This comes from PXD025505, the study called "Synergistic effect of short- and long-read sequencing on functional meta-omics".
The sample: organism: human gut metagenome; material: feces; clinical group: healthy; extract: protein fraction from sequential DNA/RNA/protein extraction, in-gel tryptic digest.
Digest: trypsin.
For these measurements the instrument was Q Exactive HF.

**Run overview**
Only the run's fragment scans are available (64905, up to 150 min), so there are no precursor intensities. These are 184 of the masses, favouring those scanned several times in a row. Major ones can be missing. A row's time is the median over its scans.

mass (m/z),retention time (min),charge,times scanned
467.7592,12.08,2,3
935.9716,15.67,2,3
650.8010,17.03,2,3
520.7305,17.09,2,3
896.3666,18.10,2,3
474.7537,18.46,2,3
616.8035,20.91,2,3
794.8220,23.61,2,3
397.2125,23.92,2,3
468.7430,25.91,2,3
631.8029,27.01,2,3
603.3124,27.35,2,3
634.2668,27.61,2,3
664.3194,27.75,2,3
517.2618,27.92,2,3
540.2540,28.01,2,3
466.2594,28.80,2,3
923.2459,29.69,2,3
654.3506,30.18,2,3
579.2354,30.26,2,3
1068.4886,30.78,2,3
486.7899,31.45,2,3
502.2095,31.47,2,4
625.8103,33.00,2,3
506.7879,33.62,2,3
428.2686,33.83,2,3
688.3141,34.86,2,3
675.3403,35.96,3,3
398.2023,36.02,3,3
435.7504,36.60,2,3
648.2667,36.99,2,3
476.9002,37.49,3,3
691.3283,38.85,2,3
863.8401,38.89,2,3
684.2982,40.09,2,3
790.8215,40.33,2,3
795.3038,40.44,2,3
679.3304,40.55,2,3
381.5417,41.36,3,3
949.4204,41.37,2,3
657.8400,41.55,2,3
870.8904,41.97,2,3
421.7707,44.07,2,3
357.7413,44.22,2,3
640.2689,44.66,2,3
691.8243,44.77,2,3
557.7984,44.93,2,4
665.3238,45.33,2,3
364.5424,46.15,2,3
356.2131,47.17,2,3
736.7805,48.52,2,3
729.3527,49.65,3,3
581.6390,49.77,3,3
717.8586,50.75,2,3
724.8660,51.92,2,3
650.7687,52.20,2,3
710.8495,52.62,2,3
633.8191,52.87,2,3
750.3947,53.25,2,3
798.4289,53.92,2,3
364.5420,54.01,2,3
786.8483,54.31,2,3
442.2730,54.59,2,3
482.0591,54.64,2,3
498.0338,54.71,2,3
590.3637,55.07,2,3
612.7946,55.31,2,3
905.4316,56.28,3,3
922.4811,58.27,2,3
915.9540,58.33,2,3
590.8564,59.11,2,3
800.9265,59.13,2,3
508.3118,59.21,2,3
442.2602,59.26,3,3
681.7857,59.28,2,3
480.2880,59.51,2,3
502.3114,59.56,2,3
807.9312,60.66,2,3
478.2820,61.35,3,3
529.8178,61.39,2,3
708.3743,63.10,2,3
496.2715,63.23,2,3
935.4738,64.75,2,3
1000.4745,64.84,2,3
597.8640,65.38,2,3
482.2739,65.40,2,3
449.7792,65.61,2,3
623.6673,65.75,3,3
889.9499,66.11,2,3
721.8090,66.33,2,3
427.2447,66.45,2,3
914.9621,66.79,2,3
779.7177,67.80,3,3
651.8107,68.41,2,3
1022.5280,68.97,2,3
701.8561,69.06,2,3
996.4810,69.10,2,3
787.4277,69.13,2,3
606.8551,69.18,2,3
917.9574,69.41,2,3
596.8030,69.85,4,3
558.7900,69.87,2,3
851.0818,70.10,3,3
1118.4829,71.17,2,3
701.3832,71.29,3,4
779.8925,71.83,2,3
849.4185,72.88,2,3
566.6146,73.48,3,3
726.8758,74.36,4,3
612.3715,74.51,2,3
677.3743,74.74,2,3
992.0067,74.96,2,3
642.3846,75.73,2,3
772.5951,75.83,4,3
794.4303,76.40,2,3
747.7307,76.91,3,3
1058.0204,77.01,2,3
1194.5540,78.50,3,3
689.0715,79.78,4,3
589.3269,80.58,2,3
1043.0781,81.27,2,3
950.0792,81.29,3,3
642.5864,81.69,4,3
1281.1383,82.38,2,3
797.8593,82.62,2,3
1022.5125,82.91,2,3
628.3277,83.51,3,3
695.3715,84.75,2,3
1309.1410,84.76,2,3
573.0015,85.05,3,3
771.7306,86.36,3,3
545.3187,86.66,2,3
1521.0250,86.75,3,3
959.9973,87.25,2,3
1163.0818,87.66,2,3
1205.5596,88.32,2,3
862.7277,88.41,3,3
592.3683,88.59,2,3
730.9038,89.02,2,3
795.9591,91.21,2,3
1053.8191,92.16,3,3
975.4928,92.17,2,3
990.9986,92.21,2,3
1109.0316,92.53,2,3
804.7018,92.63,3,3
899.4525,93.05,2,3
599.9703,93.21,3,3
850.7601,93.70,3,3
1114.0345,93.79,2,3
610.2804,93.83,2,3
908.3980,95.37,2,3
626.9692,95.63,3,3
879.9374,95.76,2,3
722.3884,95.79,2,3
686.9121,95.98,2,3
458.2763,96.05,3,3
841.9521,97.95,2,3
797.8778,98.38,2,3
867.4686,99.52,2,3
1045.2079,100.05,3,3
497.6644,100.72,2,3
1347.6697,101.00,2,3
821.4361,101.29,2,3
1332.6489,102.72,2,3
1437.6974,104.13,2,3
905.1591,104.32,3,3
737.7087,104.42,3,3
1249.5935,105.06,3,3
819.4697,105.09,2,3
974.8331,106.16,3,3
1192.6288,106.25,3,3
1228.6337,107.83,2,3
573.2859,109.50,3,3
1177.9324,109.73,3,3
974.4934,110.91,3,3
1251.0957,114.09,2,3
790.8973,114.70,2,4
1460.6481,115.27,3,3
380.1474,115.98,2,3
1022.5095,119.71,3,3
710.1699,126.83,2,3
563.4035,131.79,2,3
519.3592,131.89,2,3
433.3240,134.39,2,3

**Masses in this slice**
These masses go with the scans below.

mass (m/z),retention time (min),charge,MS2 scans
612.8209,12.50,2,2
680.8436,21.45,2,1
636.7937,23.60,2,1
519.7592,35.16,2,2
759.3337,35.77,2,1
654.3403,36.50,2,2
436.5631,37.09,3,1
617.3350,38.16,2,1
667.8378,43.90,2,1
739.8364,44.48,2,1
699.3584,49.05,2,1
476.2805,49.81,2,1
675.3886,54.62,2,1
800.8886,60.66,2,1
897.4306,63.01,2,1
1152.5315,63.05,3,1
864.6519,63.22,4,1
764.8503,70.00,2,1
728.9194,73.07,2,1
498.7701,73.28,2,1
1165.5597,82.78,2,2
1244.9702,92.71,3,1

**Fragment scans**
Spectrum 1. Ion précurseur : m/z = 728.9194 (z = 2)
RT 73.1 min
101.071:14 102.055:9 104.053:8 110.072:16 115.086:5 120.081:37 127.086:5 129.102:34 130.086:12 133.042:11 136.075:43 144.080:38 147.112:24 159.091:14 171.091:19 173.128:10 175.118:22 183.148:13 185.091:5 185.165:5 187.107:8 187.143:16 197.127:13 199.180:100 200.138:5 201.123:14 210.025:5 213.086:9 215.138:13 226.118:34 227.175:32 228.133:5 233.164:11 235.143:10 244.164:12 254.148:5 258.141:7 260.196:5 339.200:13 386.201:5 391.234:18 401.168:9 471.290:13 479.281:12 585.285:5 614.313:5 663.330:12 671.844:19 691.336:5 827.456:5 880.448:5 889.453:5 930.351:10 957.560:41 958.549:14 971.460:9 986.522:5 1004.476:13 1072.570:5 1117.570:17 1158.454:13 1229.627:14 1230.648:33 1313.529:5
Ion assignments: 147.112 = y1, 260.196 = y2, 957.560 = y9, 479.281 = y9²⁺, 1072.570 = y10, 1230.648 = y12, 227.175 = b2, 129.102 = y1-H2O, 130.086 = y1-NH3, 199.180 = a2, 401.168 = internal TDPS, 585.285 = internal PSTDLA
Candidates:
* IIGTDPSTDLALIK - probable, 90%

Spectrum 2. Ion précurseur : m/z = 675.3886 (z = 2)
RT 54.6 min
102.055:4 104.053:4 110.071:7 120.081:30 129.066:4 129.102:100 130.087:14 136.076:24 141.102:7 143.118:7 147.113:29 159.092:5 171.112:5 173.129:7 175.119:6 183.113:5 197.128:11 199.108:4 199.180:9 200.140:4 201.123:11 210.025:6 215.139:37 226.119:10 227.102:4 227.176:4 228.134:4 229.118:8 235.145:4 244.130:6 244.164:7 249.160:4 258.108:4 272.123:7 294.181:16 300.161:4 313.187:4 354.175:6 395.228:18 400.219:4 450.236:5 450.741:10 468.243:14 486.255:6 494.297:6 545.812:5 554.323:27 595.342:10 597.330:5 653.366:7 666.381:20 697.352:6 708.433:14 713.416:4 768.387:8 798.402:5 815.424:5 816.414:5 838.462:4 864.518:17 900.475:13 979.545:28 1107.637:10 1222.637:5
Ion assignments: 147.113 = y1, 294.181 = y2, 494.297 = y4, 595.342 = y5, 708.433 = y6, 864.518 = y8, 979.545 = y9, 227.176 = b2, 486.255 = b5, 129.102 = y1-H2O, 130.087 = y1-NH3, 468.243 = b5-H2O, 838.462 = b9-H2O, 199.180 = a2, 666.381 = parent-H2O²⁺, 272.123 = internal DGV, 120.081 = F immonium
Candidates:
* ILGSDGVLTSLFK - secure, 98%

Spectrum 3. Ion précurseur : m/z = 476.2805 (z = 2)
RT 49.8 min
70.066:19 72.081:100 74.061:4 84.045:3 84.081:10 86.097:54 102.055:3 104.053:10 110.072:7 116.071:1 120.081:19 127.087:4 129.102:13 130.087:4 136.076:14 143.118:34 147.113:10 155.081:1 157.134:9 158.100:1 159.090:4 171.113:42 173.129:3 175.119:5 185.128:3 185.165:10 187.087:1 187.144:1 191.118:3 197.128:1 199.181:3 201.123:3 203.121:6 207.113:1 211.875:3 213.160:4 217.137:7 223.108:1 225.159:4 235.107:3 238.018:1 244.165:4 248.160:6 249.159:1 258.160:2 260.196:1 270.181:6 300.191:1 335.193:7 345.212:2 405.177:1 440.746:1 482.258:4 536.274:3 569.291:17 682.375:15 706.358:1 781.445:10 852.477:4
Ion assignments: 147.113 = y1, 248.160 = y2, 335.193 = y3, 482.258 = y4, 569.291 = y5, 682.375 = y6, 781.445 = y7, 852.477 = y8, 171.113 = b2, 270.181 = b3, 129.102 = y1-H2O, 130.087 = y1-NH3, 143.118 = a2, 173.129 = internal LS-CO, 185.165 = internal VL-CO, 201.123 = internal LS, 207.113 = internal SF-CO, 213.160 = internal VL, 235.107 = internal SF, 300.191 = internal VLS, 72.081 = V immonium, 74.061 = T immonium, 84.081 = K-NH3 immonium, 86.097 = L/I immonium, 120.081 = F immonium
Candidates:
* VAVLSFSTK - secure, 99%

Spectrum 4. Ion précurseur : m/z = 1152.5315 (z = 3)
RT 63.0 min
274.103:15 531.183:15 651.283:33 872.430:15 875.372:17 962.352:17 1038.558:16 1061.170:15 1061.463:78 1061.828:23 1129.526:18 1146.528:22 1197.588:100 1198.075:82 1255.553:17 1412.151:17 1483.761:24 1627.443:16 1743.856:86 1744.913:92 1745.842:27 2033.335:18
Ion assignments: 1483.761 = y13, 1743.856 = y15, 872.430 = y15²⁺, 1197.588 = y20²⁺, 1412.151 = y25²⁺, 274.103 = b3, 962.352 = b10, 1146.528 = parent-NH3³⁺, 531.183 = internal PNM(+15.99)GD, 651.283 = internal PTHWE
Candidates:
* TGDPNM(+15.99)GDSAVPTHWEPYTTENSGYLEITKK with an M+1 precursor - uncertain, 60%

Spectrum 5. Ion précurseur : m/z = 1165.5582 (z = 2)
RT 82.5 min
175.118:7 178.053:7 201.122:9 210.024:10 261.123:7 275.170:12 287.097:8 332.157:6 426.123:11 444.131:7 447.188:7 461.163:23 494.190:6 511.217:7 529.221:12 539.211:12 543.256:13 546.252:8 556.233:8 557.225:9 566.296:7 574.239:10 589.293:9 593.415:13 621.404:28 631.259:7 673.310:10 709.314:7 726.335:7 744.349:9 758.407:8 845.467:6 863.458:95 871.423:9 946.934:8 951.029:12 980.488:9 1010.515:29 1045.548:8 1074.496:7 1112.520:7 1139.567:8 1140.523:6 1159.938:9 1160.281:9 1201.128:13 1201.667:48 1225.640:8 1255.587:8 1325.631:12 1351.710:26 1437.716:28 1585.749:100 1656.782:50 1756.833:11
Ion assignments: 275.170 = y3, 863.458 = y9, 1139.567 = y11, 1325.631 = y13, 1585.749 = y15, 1656.782 = y16, 461.163 = b5, 574.239 = b6, 673.310 = b7, 744.349 = b8, 1112.520 = y22-H2O²⁺, 444.131 = b5-NH3, 556.233 = b6-H2O, 726.335 = b8-H2O, 546.252 = a6, 261.123 = internal PY, 287.097 = internal GND, 332.157 = internal APY, 447.188 = internal PYAD, 589.293 = internal PGSTFV
Candidates:
* SSGNDIVAPYADEFPGSTFVAGK with an M+1 precursor - probable, 90%

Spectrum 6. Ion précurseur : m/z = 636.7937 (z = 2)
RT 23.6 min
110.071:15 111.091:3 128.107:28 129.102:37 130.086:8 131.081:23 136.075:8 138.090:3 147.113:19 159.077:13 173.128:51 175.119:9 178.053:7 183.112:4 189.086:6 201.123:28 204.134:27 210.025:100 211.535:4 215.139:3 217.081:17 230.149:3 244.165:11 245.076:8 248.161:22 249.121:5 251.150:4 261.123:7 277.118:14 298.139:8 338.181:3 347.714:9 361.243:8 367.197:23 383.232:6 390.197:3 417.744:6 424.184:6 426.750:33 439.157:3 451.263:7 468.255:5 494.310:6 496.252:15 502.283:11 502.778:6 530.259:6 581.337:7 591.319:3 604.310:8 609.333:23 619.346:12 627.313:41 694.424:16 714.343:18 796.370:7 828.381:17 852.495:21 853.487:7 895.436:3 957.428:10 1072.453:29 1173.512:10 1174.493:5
Ion assignments: 147.113 = y1, 204.134 = y2, 367.197 = y3, 530.259 = y4, 627.313 = y5, 714.343 = y6, 828.381 = y7, 957.428 = y8, 1072.453 = y9, 1173.512 = y10, 201.123 = b2, 129.102 = y1-H2O, 130.086 = y1-NH3, 183.112 = b2-H2O, 298.139 = b3-H2O, 173.128 = a2, 424.184 = internal PYY, 136.075 = Y immonium
Candidates:
* VTDENSPYYGK - secure, 99%

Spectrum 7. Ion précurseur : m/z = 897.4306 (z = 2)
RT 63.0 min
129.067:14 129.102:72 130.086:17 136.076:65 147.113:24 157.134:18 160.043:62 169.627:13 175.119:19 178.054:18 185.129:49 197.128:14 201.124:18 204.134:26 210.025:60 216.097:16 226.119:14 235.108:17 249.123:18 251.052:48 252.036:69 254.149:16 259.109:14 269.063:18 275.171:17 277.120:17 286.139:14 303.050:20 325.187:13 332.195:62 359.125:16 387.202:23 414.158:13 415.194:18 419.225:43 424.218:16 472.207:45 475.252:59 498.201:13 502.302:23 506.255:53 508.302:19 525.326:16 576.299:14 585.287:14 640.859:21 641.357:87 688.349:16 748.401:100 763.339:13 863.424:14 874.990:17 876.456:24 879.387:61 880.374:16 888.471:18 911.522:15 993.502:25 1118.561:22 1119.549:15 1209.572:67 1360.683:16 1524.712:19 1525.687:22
Ion assignments: 147.113 = y1, 275.171 = y2, 502.302 = y4, 993.502 = y9, 1209.572 = y11, 185.129 = b2, 472.207 = b5, 585.287 = b6, 129.102 = y1-H2O, 130.086 = y1-NH3, 888.471 = y8-H2O, 157.134 = a2
Candidates:
* LADGDISESAFADNLQK - secure, 99%

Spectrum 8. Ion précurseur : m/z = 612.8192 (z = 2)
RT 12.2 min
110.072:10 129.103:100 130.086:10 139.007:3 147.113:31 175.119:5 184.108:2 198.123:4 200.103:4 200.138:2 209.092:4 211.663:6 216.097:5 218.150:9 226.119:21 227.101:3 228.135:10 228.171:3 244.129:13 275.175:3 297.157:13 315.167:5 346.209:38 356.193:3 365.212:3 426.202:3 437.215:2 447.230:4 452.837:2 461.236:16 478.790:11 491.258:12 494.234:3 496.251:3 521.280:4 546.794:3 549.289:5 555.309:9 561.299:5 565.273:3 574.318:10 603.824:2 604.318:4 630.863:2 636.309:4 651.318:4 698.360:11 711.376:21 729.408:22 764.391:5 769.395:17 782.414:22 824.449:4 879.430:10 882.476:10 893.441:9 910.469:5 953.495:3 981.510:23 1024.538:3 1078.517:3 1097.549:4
Ion assignments: 147.113 = y1, 218.150 = y2, 275.175 = y3, 346.209 = y4, 461.236 = y5, 574.318 = y6, 711.376 = y7, 356.193 = y7²⁺, 782.414 = y8, 910.469 = y9, 981.510 = y10, 491.258 = y10²⁺, 555.309 = y11²⁺, 244.129 = b2, 315.167 = b3, 651.318 = b6, 879.430 = b8, 1078.517 = b11, 129.103 = y1-H2O, 130.086 = y1-NH3, 200.138 = y2-H2O, 893.441 = y9-NH3, 447.230 = y9-NH3²⁺, 546.794 = y11-NH3²⁺, 226.119 = b2-H2O, 227.101 = b2-NH3, 297.157 = b3-H2O, 426.202 = b4-NH3, 496.251 = b5-H2O, 200.103 = internal AQ, 437.215 = internal AHID, 110.072 = H immonium
Candidates:
* DKAQAHIDAGAK - favoured, 65%
* DKAQAHLDAGAK - outside chance, 30%
The I/L forms fit the peaks equally well.

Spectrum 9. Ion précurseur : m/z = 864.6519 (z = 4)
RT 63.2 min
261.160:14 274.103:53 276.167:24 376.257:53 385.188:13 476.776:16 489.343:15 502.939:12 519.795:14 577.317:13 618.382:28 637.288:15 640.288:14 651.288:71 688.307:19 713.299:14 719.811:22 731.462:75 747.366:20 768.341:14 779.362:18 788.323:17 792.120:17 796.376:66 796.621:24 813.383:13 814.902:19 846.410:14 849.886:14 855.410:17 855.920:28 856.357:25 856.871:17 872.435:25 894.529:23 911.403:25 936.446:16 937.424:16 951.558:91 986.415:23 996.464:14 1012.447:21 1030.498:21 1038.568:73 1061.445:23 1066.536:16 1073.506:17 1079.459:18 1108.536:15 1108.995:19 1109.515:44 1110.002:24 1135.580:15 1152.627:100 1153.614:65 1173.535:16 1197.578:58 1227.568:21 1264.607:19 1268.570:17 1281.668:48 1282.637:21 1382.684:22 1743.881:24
Ion assignments: 376.257 = y3, 489.343 = y4, 618.382 = y5, 731.462 = y6, 894.529 = y7, 951.558 = y8, 1038.568 = y9, 519.795 = y9²⁺, 1152.627 = y10, 1281.668 = y11, 1743.881 = y15, 872.435 = y15²⁺, 1197.578 = y20²⁺, 1282.637 = y22²⁺, 274.103 = b3, 856.357 = b16²⁺, 986.415 = b18²⁺, 814.902 = y14-H2O²⁺, 651.288 = internal PTHWE
Candidates:
* TGDPNM(+15.99)GDSAVPTHWEPYTTENSGYLEITKK with an M+1 precursor - probable, 85%

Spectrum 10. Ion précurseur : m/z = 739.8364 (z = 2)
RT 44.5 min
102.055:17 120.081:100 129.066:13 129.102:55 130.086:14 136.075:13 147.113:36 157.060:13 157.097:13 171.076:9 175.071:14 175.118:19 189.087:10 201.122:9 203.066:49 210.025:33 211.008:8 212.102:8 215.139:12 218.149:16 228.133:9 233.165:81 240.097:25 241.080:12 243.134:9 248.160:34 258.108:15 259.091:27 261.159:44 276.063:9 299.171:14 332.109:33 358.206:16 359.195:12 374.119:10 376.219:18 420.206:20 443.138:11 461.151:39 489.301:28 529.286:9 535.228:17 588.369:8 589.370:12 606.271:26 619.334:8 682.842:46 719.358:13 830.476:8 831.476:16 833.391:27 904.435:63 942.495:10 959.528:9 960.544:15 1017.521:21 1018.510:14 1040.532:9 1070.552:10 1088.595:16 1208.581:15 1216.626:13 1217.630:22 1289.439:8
Ion assignments: 147.113 = y1, 218.149 = y2, 420.206 = y4, 606.271 = y6, 719.358 = y7, 833.391 = y8, 904.435 = y9, 1017.521 = y10, 203.066 = b2, 332.109 = b3, 461.151 = b4, 129.102 = y1-H2O, 130.086 = y1-NH3, 201.122 = y2-NH3, 443.138 = b4-H2O, 175.071 = a2, 299.171 = internal IAN, 374.119 = internal DEE, 102.055 = E immonium
Candidates:
* SDEEIANLADSDAK with an M+1 precursor - secure, 99%

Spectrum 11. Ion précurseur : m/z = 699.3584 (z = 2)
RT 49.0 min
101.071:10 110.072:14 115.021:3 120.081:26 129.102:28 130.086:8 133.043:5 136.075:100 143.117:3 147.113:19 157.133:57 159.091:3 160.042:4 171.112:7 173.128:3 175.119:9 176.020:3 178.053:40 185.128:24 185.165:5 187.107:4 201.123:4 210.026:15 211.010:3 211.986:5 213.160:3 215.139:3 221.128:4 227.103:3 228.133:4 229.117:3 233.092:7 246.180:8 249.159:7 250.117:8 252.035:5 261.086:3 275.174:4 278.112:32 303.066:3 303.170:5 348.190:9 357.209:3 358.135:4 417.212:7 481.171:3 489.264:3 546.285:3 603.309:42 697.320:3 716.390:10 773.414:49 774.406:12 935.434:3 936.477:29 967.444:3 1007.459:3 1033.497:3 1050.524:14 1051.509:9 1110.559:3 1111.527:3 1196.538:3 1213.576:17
Ion assignments: 147.113 = y1, 246.180 = y2, 489.264 = y4, 546.285 = y5, 603.309 = y6, 716.390 = y7, 773.414 = y8, 936.477 = y9, 1050.524 = y10, 1213.576 = y11, 185.128 = b2, 348.190 = b3, 129.102 = y1-H2O, 130.086 = y1-NH3, 357.209 = y3-H2O, 1033.497 = y10-NH3, 157.133 = a2, 143.117 = internal GI-CO, 171.112 = internal GI, 201.123 = internal EV-CO, 228.133 = internal GIG, 229.117 = internal EV, 250.117 = internal YN-CO, 278.112 = internal YN, 358.135 = internal GGNE, 136.075 = Y immonium
Candidates:
* AIYNYGIGGNEVK - secure, 99%

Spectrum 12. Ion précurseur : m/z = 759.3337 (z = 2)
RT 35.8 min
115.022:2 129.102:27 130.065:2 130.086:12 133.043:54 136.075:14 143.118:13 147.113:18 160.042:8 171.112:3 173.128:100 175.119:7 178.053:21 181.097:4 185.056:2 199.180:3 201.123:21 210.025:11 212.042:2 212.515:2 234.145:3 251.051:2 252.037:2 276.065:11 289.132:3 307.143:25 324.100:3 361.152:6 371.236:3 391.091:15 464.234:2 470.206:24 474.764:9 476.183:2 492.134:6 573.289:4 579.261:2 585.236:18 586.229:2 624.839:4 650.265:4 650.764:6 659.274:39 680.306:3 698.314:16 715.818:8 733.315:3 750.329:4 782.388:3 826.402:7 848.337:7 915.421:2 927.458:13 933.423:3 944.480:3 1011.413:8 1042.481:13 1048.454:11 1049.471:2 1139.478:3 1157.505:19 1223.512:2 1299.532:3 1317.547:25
Ion assignments: 147.113 = y1, 307.143 = y2, 470.206 = y3, 585.236 = y4, 698.314 = y5, 826.402 = y6, 927.458 = y7, 464.234 = y7²⁺, 1042.481 = y8, 1157.505 = y9, 579.261 = y9²⁺, 1317.547 = y10, 659.274 = y10²⁺, 715.818 = y11²⁺, 201.123 = b2, 361.152 = b3, 476.183 = b4, 933.423 = b8, 1048.454 = b9, 129.102 = y1-H2O, 130.086 = y1-NH3, 289.132 = y2-H2O, 680.306 = y5-H2O, 1299.532 = y10-H2O, 650.265 = y10-H2O²⁺, 650.764 = y10-NH3²⁺, 915.421 = b8-H2O, 173.128 = a2, 750.329 = parent-H2O²⁺, 276.065 = internal C(+57.02)D, 324.100 = internal YC(+57.02), 391.091 = internal C(+57.02)DD, 133.043 = C(cam) immonium, 136.075 = Y immonium
Candidates:
* SLC(+57.02)DDTKLDYC(+57.02)K - secure, 99%

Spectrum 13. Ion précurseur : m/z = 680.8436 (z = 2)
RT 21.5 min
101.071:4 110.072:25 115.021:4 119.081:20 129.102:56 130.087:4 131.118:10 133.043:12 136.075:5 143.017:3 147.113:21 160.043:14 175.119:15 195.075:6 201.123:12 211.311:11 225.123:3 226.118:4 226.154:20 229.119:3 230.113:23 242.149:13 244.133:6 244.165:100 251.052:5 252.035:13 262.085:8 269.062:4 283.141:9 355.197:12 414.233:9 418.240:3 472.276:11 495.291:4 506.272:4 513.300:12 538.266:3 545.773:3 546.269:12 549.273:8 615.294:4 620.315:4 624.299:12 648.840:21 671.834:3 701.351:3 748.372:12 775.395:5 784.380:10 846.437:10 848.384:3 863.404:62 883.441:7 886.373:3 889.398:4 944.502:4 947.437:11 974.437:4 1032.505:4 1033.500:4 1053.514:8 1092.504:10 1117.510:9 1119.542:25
Ion assignments: 147.113 = y1, 244.165 = y2, 472.276 = y4, 701.351 = y6, 848.384 = y7, 947.437 = y8, 538.266 = y9²⁺, 624.299 = y11²⁺, 414.233 = b4, 513.300 = b5, 889.398 = b8, 1117.510 = b10, 129.102 = y1-H2O, 130.087 = y1-NH3, 226.154 = y2-H2O, 355.197 = y3-H2O, 784.380 = y7-CH4SO, 506.272 = y9-CH4SO²⁺, 615.294 = y11-H2O²⁺, 495.291 = b5-H2O, 1053.514 = b10-CH4SO, 648.840 = parent-CH4SO²⁺, 671.834 = parent-H2O²⁺
Candidates:
* IGDKVM(+15.99)NDVEPK - secure, 99%

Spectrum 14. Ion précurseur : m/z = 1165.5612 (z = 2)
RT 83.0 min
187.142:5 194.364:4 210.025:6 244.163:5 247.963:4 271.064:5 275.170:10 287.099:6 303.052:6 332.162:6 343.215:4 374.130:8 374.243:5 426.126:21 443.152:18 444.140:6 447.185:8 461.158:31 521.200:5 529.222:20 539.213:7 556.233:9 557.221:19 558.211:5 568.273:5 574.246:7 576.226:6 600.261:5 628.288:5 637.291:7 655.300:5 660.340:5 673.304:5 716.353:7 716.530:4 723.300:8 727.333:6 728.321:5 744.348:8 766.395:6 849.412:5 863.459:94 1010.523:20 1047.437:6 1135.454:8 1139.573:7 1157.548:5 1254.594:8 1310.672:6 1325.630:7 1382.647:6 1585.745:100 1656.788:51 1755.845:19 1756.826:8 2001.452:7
Ion assignments: 275.170 = y3, 374.243 = y4, 766.395 = y8, 863.459 = y9, 1010.523 = y10, 1139.573 = y11, 1254.594 = y12, 1325.630 = y13, 1585.745 = y15, 1656.788 = y16, 1755.845 = y17, 461.158 = b5, 574.246 = b6, 673.304 = b7, 744.348 = b8, 443.152 = b5-H2O, 444.140 = b5-NH3, 556.233 = b6-H2O, 557.221 = b6-NH3, 655.300 = b7-H2O, 727.333 = b8-NH3, 716.353 = a8, 287.099 = internal GND, 374.130 = internal SGND, 447.185 = internal PYAD, 576.226 = internal PYADE, 723.300 = internal PYADEF
Candidates:
* SSGNDIVAPYADEFPGSTFVAGK with an M+1 precursor - secure, 99%

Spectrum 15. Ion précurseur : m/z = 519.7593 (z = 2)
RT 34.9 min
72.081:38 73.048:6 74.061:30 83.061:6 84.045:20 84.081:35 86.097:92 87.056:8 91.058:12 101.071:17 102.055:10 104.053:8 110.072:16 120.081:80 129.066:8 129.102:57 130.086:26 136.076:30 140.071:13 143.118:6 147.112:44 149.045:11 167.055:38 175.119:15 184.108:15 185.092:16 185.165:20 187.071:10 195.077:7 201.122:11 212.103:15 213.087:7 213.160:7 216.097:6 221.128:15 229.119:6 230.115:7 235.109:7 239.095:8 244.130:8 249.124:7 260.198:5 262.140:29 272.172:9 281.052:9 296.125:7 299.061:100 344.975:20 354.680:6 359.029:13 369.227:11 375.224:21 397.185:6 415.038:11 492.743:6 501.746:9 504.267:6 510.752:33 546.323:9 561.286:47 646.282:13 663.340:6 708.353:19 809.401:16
Ion assignments: 147.112 = y1, 262.140 = y2, 375.224 = y3, 504.267 = y4, 561.286 = y5, 708.353 = y6, 354.680 = y6²⁺, 809.401 = y7, 230.115 = b2, 129.102 = y1-H2O, 130.086 = y1-NH3, 244.130 = y2-H2O, 212.103 = b2-H2O, 213.087 = b2-NH3, 646.282 = b6-H2O, 101.071 = a1, 510.752 = parent-H2O²⁺, 187.071 = internal GE, 201.122 = internal LD-CO, 221.128 = internal TF-CO, 229.119 = internal LD, 249.124 = internal TF, 74.061 = T immonium, 84.045 = E-H2O immonium, 84.081 = K-NH3 immonium, 86.097 = L/I immonium, 102.055 = E immonium, 120.081 = F immonium
Candidates:
* QTTFGELDK - secure, 99%

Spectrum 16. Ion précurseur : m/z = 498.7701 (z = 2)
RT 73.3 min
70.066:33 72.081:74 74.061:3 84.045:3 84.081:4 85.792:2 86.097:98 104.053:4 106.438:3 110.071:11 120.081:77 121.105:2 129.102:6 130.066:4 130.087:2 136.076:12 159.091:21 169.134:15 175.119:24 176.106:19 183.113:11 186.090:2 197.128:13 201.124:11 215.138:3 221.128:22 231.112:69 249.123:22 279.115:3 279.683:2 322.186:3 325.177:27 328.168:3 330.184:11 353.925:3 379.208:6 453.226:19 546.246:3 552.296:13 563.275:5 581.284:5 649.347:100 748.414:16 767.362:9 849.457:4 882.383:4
Ion assignments: 175.119 = y1, 322.186 = y2, 453.226 = y3, 552.296 = y4, 649.347 = y5, 325.177 = y5²⁺, 748.414 = y6, 849.457 = y7, 249.123 = b2, 231.112 = b2-H2O, 330.184 = b3-H2O, 221.128 = a2, 169.134 = internal VP-CO, 183.113 = internal TV-H2O, 197.128 = internal VP, 201.124 = internal TV, 279.115 = internal MF, 328.168 = internal PVM, 70.066 = P immonium, 72.081 = V immonium, 74.061 = T immonium, 104.053 = M immonium, 120.081 = F immonium
Candidates:
* FTVPVMFR - secure, 99%

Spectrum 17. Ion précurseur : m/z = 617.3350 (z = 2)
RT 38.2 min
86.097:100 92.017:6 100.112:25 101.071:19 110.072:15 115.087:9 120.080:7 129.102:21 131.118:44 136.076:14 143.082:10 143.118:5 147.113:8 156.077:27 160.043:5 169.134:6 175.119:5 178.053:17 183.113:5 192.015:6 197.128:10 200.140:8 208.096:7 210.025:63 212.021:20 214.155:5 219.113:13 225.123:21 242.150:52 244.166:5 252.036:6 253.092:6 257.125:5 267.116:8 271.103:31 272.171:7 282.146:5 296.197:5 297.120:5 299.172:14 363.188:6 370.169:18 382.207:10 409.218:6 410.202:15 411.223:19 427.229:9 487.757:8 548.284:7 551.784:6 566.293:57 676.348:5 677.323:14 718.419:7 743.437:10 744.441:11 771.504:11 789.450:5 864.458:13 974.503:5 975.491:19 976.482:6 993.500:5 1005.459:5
Ion assignments: 156.077 = y1, 271.103 = y2, 370.169 = y3, 566.293 = y5, 864.458 = y8, 242.150 = b2, 427.229 = b4, 253.092 = y2-H2O, 548.284 = y5-H2O, 676.348 = y6-H2O, 677.323 = y6-NH3, 974.503 = y9-H2O, 975.491 = y9-NH3, 487.757 = y9-H2O²⁺, 551.784 = y10-H2O²⁺, 225.123 = b2-NH3, 409.218 = b4-H2O, 410.202 = b4-NH3, 214.155 = a2, 169.134 = internal PV-CO, 197.128 = internal PV, 257.125 = internal QQ, 296.197 = internal PVV, 299.172 = internal QGL, 411.223 = internal PVVD, 86.097 = L/I immonium, 101.071 = Q immonium, 110.072 = H immonium
Candidates:
* LQQGLQPVVDH - secure, 99%

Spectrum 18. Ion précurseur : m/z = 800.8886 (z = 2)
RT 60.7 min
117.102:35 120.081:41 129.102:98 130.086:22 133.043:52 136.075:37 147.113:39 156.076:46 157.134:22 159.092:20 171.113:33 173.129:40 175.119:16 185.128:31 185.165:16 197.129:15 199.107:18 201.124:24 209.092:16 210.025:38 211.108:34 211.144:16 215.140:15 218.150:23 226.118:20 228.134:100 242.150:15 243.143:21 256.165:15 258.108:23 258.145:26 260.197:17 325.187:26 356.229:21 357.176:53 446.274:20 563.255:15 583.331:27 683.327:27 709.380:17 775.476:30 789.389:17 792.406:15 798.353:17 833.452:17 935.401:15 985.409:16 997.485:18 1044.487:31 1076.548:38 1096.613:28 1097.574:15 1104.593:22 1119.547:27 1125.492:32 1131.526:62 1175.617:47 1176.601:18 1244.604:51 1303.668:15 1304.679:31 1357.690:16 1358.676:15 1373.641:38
Ion assignments: 147.113 = y1, 260.197 = y2, 446.274 = y3, 583.331 = y4, 1044.487 = y9, 1131.526 = y10, 1244.604 = y11, 1373.641 = y12, 228.134 = b2, 357.176 = b3, 129.102 = y1-H2O, 130.086 = y1-NH3, 211.108 = b2-NH3, 683.327 = b7-H2O, 798.353 = b8-H2O, 258.145 = internal LSG, 159.092 = W immonium
Candidates:
* VQELSGSDMAHWLK - probable, 90%

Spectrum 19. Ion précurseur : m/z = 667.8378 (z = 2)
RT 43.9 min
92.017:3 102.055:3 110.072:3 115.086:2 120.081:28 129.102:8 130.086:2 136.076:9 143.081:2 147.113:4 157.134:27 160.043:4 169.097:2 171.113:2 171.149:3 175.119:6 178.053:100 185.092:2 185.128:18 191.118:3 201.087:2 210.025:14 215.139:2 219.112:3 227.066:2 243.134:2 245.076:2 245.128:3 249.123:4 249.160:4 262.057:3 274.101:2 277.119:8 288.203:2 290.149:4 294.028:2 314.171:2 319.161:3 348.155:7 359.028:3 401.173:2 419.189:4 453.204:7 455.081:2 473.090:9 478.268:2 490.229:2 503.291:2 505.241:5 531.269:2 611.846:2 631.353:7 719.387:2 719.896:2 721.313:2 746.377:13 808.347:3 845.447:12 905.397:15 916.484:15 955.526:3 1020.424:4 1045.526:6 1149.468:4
Ion assignments: 175.119 = y1, 288.203 = y2, 503.291 = y4, 631.353 = y5, 746.377 = y6, 845.447 = y7, 916.484 = y8, 1045.526 = y9, 143.081 = b2, 290.149 = b3, 419.189 = b4, 490.229 = b5, 115.086 = a2, 348.155 = internal AFE, 102.055 = E immonium, 120.081 = F immonium
Candidates:
* AAFEAVDQNTIR - secure, 99%
Further peaks fit a co-eluting peptide: ALEDPSSEWGDK, 2+, precursor 667.30. Ions: 147.113 = y1, 185.128 = b2, 314.171 = b3, 319.161 = y3, 505.241 = y4, 721.313 = y6, 808.347 = y7, 905.397 = y8, 1020.424 = y9, 1149.468 = y10

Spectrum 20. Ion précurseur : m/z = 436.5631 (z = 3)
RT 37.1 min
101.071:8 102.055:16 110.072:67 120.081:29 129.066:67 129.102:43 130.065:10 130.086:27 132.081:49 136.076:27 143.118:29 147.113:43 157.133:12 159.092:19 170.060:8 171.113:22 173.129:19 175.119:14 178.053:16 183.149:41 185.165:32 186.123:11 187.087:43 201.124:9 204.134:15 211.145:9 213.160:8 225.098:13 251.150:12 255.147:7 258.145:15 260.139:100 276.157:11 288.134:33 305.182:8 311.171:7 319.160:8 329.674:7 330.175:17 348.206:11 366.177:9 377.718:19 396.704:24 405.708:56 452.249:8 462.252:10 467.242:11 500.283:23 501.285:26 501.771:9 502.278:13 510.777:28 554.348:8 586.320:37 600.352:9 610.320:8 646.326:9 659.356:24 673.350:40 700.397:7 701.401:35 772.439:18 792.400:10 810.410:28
Ion assignments: 147.113 = y1, 276.157 = y2, 586.320 = y5, 673.350 = y6, 810.410 = y7, 405.708 = y7²⁺, 462.252 = y8²⁺, 510.777 = y9²⁺, 288.134 = b2, 129.102 = y1-H2O, 130.086 = y1-NH3, 258.145 = y2-H2O, 792.400 = y7-H2O, 396.704 = y7-H2O²⁺, 501.771 = y9-H2O²⁺, 260.139 = a2, 311.171 = internal PNV, 348.206 = internal PLH, 102.055 = E immonium, 110.072 = H immonium, 159.092 = W immonium
Candidates:
* TWPLHSPNVEK - secure, 99%

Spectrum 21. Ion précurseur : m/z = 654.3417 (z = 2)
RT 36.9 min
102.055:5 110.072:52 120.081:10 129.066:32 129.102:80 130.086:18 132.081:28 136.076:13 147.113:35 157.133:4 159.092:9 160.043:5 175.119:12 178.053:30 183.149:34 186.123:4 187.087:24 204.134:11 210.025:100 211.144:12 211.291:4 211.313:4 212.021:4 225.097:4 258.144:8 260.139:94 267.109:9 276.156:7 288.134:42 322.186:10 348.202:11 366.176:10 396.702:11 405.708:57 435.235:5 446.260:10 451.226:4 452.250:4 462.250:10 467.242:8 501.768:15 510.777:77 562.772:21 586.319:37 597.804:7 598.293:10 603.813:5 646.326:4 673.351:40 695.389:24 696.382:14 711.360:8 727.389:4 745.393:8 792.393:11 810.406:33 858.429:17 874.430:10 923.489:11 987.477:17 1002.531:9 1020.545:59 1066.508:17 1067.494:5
Same neutral mass as scan 20, at another charge and at about the same time. The peaks in common include that scan's y1, y2, y5, y6, y7, y7²⁺, y8²⁺ and y9²⁺.
Ion assignments: 147.113 = y1, 276.156 = y2, 586.319 = y5, 673.351 = y6, 810.406 = y7, 405.708 = y7²⁺, 923.489 = y8, 462.250 = y8²⁺, 1020.545 = y9, 510.777 = y9²⁺, 603.813 = y10²⁺, 288.134 = b2, 129.102 = y1-H2O, 130.086 = y1-NH3, 258.144 = y2-H2O, 792.393 = y7-H2O, 396.702 = y7-H2O²⁺, 1002.531 = y9-H2O, 501.768 = y9-H2O²⁺, 260.139 = a2, 183.149 = internal PL-CO, 211.144 = internal PL, 225.097 = internal HS, 348.202 = internal PLH, 435.235 = internal PLHS, 646.326 = internal PLHSPN, 102.055 = E immonium, 110.072 = H immonium, 159.092 = W immonium
Candidates:
* TWPLHSPNVEK - secure, 99%

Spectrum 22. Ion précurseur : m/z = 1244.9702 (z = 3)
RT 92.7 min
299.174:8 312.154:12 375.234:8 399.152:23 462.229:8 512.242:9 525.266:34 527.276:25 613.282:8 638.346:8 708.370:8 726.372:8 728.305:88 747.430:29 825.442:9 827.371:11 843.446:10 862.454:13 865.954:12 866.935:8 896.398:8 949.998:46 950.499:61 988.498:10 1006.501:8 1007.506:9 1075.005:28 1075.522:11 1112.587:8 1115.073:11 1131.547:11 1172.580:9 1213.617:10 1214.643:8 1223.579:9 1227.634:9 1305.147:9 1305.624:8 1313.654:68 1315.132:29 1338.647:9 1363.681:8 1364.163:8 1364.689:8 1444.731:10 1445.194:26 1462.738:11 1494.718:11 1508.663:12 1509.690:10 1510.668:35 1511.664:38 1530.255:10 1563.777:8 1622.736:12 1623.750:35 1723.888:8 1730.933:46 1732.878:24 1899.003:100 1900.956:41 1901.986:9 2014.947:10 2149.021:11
Ion assignments: 375.234 = y3, 747.430 = y7, 862.454 = y8, 1112.587 = y10, 1730.933 = y16, 865.954 = y16²⁺, 1899.003 = y18, 949.998 = y18²⁺, 1007.506 = y19²⁺, 1313.654 = y25²⁺, 1444.731 = y27²⁺, 843.446 = b9, 1006.501 = b10, 1305.147 = y25-NH3²⁺, 527.276 = b6-H2O, 726.372 = b8-H2O, 825.442 = b9-H2O, 988.498 = b10-H2O, 399.152 = internal PADD, 462.229 = internal QAVY, 613.282 = internal PADDLT, 950.499 = y18²⁺ 13C
Candidates:
* GSITSVQAVYVPADDLTDPAPATTFTHLDATTVLSR with an M+2 precursor - probable, 90%

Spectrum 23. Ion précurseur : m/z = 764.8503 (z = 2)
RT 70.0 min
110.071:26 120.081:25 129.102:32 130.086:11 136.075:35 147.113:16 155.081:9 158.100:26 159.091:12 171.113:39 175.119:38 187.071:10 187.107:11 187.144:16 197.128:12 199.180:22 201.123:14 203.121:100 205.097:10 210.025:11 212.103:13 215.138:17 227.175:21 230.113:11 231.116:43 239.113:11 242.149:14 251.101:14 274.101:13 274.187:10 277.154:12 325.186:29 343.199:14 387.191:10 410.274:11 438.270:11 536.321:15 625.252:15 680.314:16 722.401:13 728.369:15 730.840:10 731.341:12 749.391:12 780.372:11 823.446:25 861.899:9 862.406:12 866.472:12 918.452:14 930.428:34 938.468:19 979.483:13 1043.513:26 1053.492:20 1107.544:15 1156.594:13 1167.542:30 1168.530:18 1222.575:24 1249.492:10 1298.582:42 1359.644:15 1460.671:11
Ion assignments: 175.119 = y1, 274.187 = y2, 536.321 = y4, 722.401 = y5, 823.446 = y6, 938.468 = y7, 1053.492 = y8, 1167.542 = y9, 1298.582 = y10, 231.116 = b2, 203.121 = a2, 136.075 = Y immonium, 159.091 = W immonium
Candidates:
* MVMNDDTWYVVR - secure, 99%
Further peaks fit a co-eluting peptide: LGATIIYVTHDQTEAMTLGTR, 3+, precursor 764.40. Ions: 171.113 = b2, 242.149 = b3, 343.199 = b4, 979.483 = y9, 1107.544 = y10, 1222.575 = y11, 1460.671 = y13

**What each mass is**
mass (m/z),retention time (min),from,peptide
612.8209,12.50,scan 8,DKAQAHIDAGAK (I or L uncertain)
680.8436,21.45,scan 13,IGDKVM(+15.99)NDVEPK
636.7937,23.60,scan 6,VTDENSPYYGK
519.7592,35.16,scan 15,QTTFGELDK
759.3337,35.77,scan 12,SLC(+57.02)DDTKLDYC(+57.02)K
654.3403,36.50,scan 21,TWPLHSPNVEK
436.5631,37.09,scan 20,TWPLHSPNVEK
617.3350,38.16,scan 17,LQQGLQPVVDH
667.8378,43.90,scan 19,AAFEAVDQNTIR
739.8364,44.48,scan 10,SDEEIANLADSDAK with an M+1 precursor
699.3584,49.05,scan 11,AIYNYGIGGNEVK
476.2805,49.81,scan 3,VAVLSFSTK
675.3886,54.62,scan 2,ILGSDGVLTSLFK
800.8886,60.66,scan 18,VQELSGSDMAHWLK
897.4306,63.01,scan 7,LADGDISESAFADNLQK
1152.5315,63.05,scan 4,TGDPNM(+15.99)GDSAVPTHWEPYTTENSGYLEITKK with an M+1 precursor (uncertain)
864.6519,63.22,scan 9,TGDPNM(+15.99)GDSAVPTHWEPYTTENSGYLEITKK with an M+1 precursor
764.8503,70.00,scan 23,MVMNDDTWYVVR
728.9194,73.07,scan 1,IIGTDPSTDLALIK
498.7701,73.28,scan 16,FTVPVMFR
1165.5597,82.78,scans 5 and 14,SSGNDIVAPYADEFPGSTFVAGK with an M+1 precursor
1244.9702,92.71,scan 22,GSITSVQAVYVPADDLTDPAPATTFTHLDATTVLSR with an M+2 precursor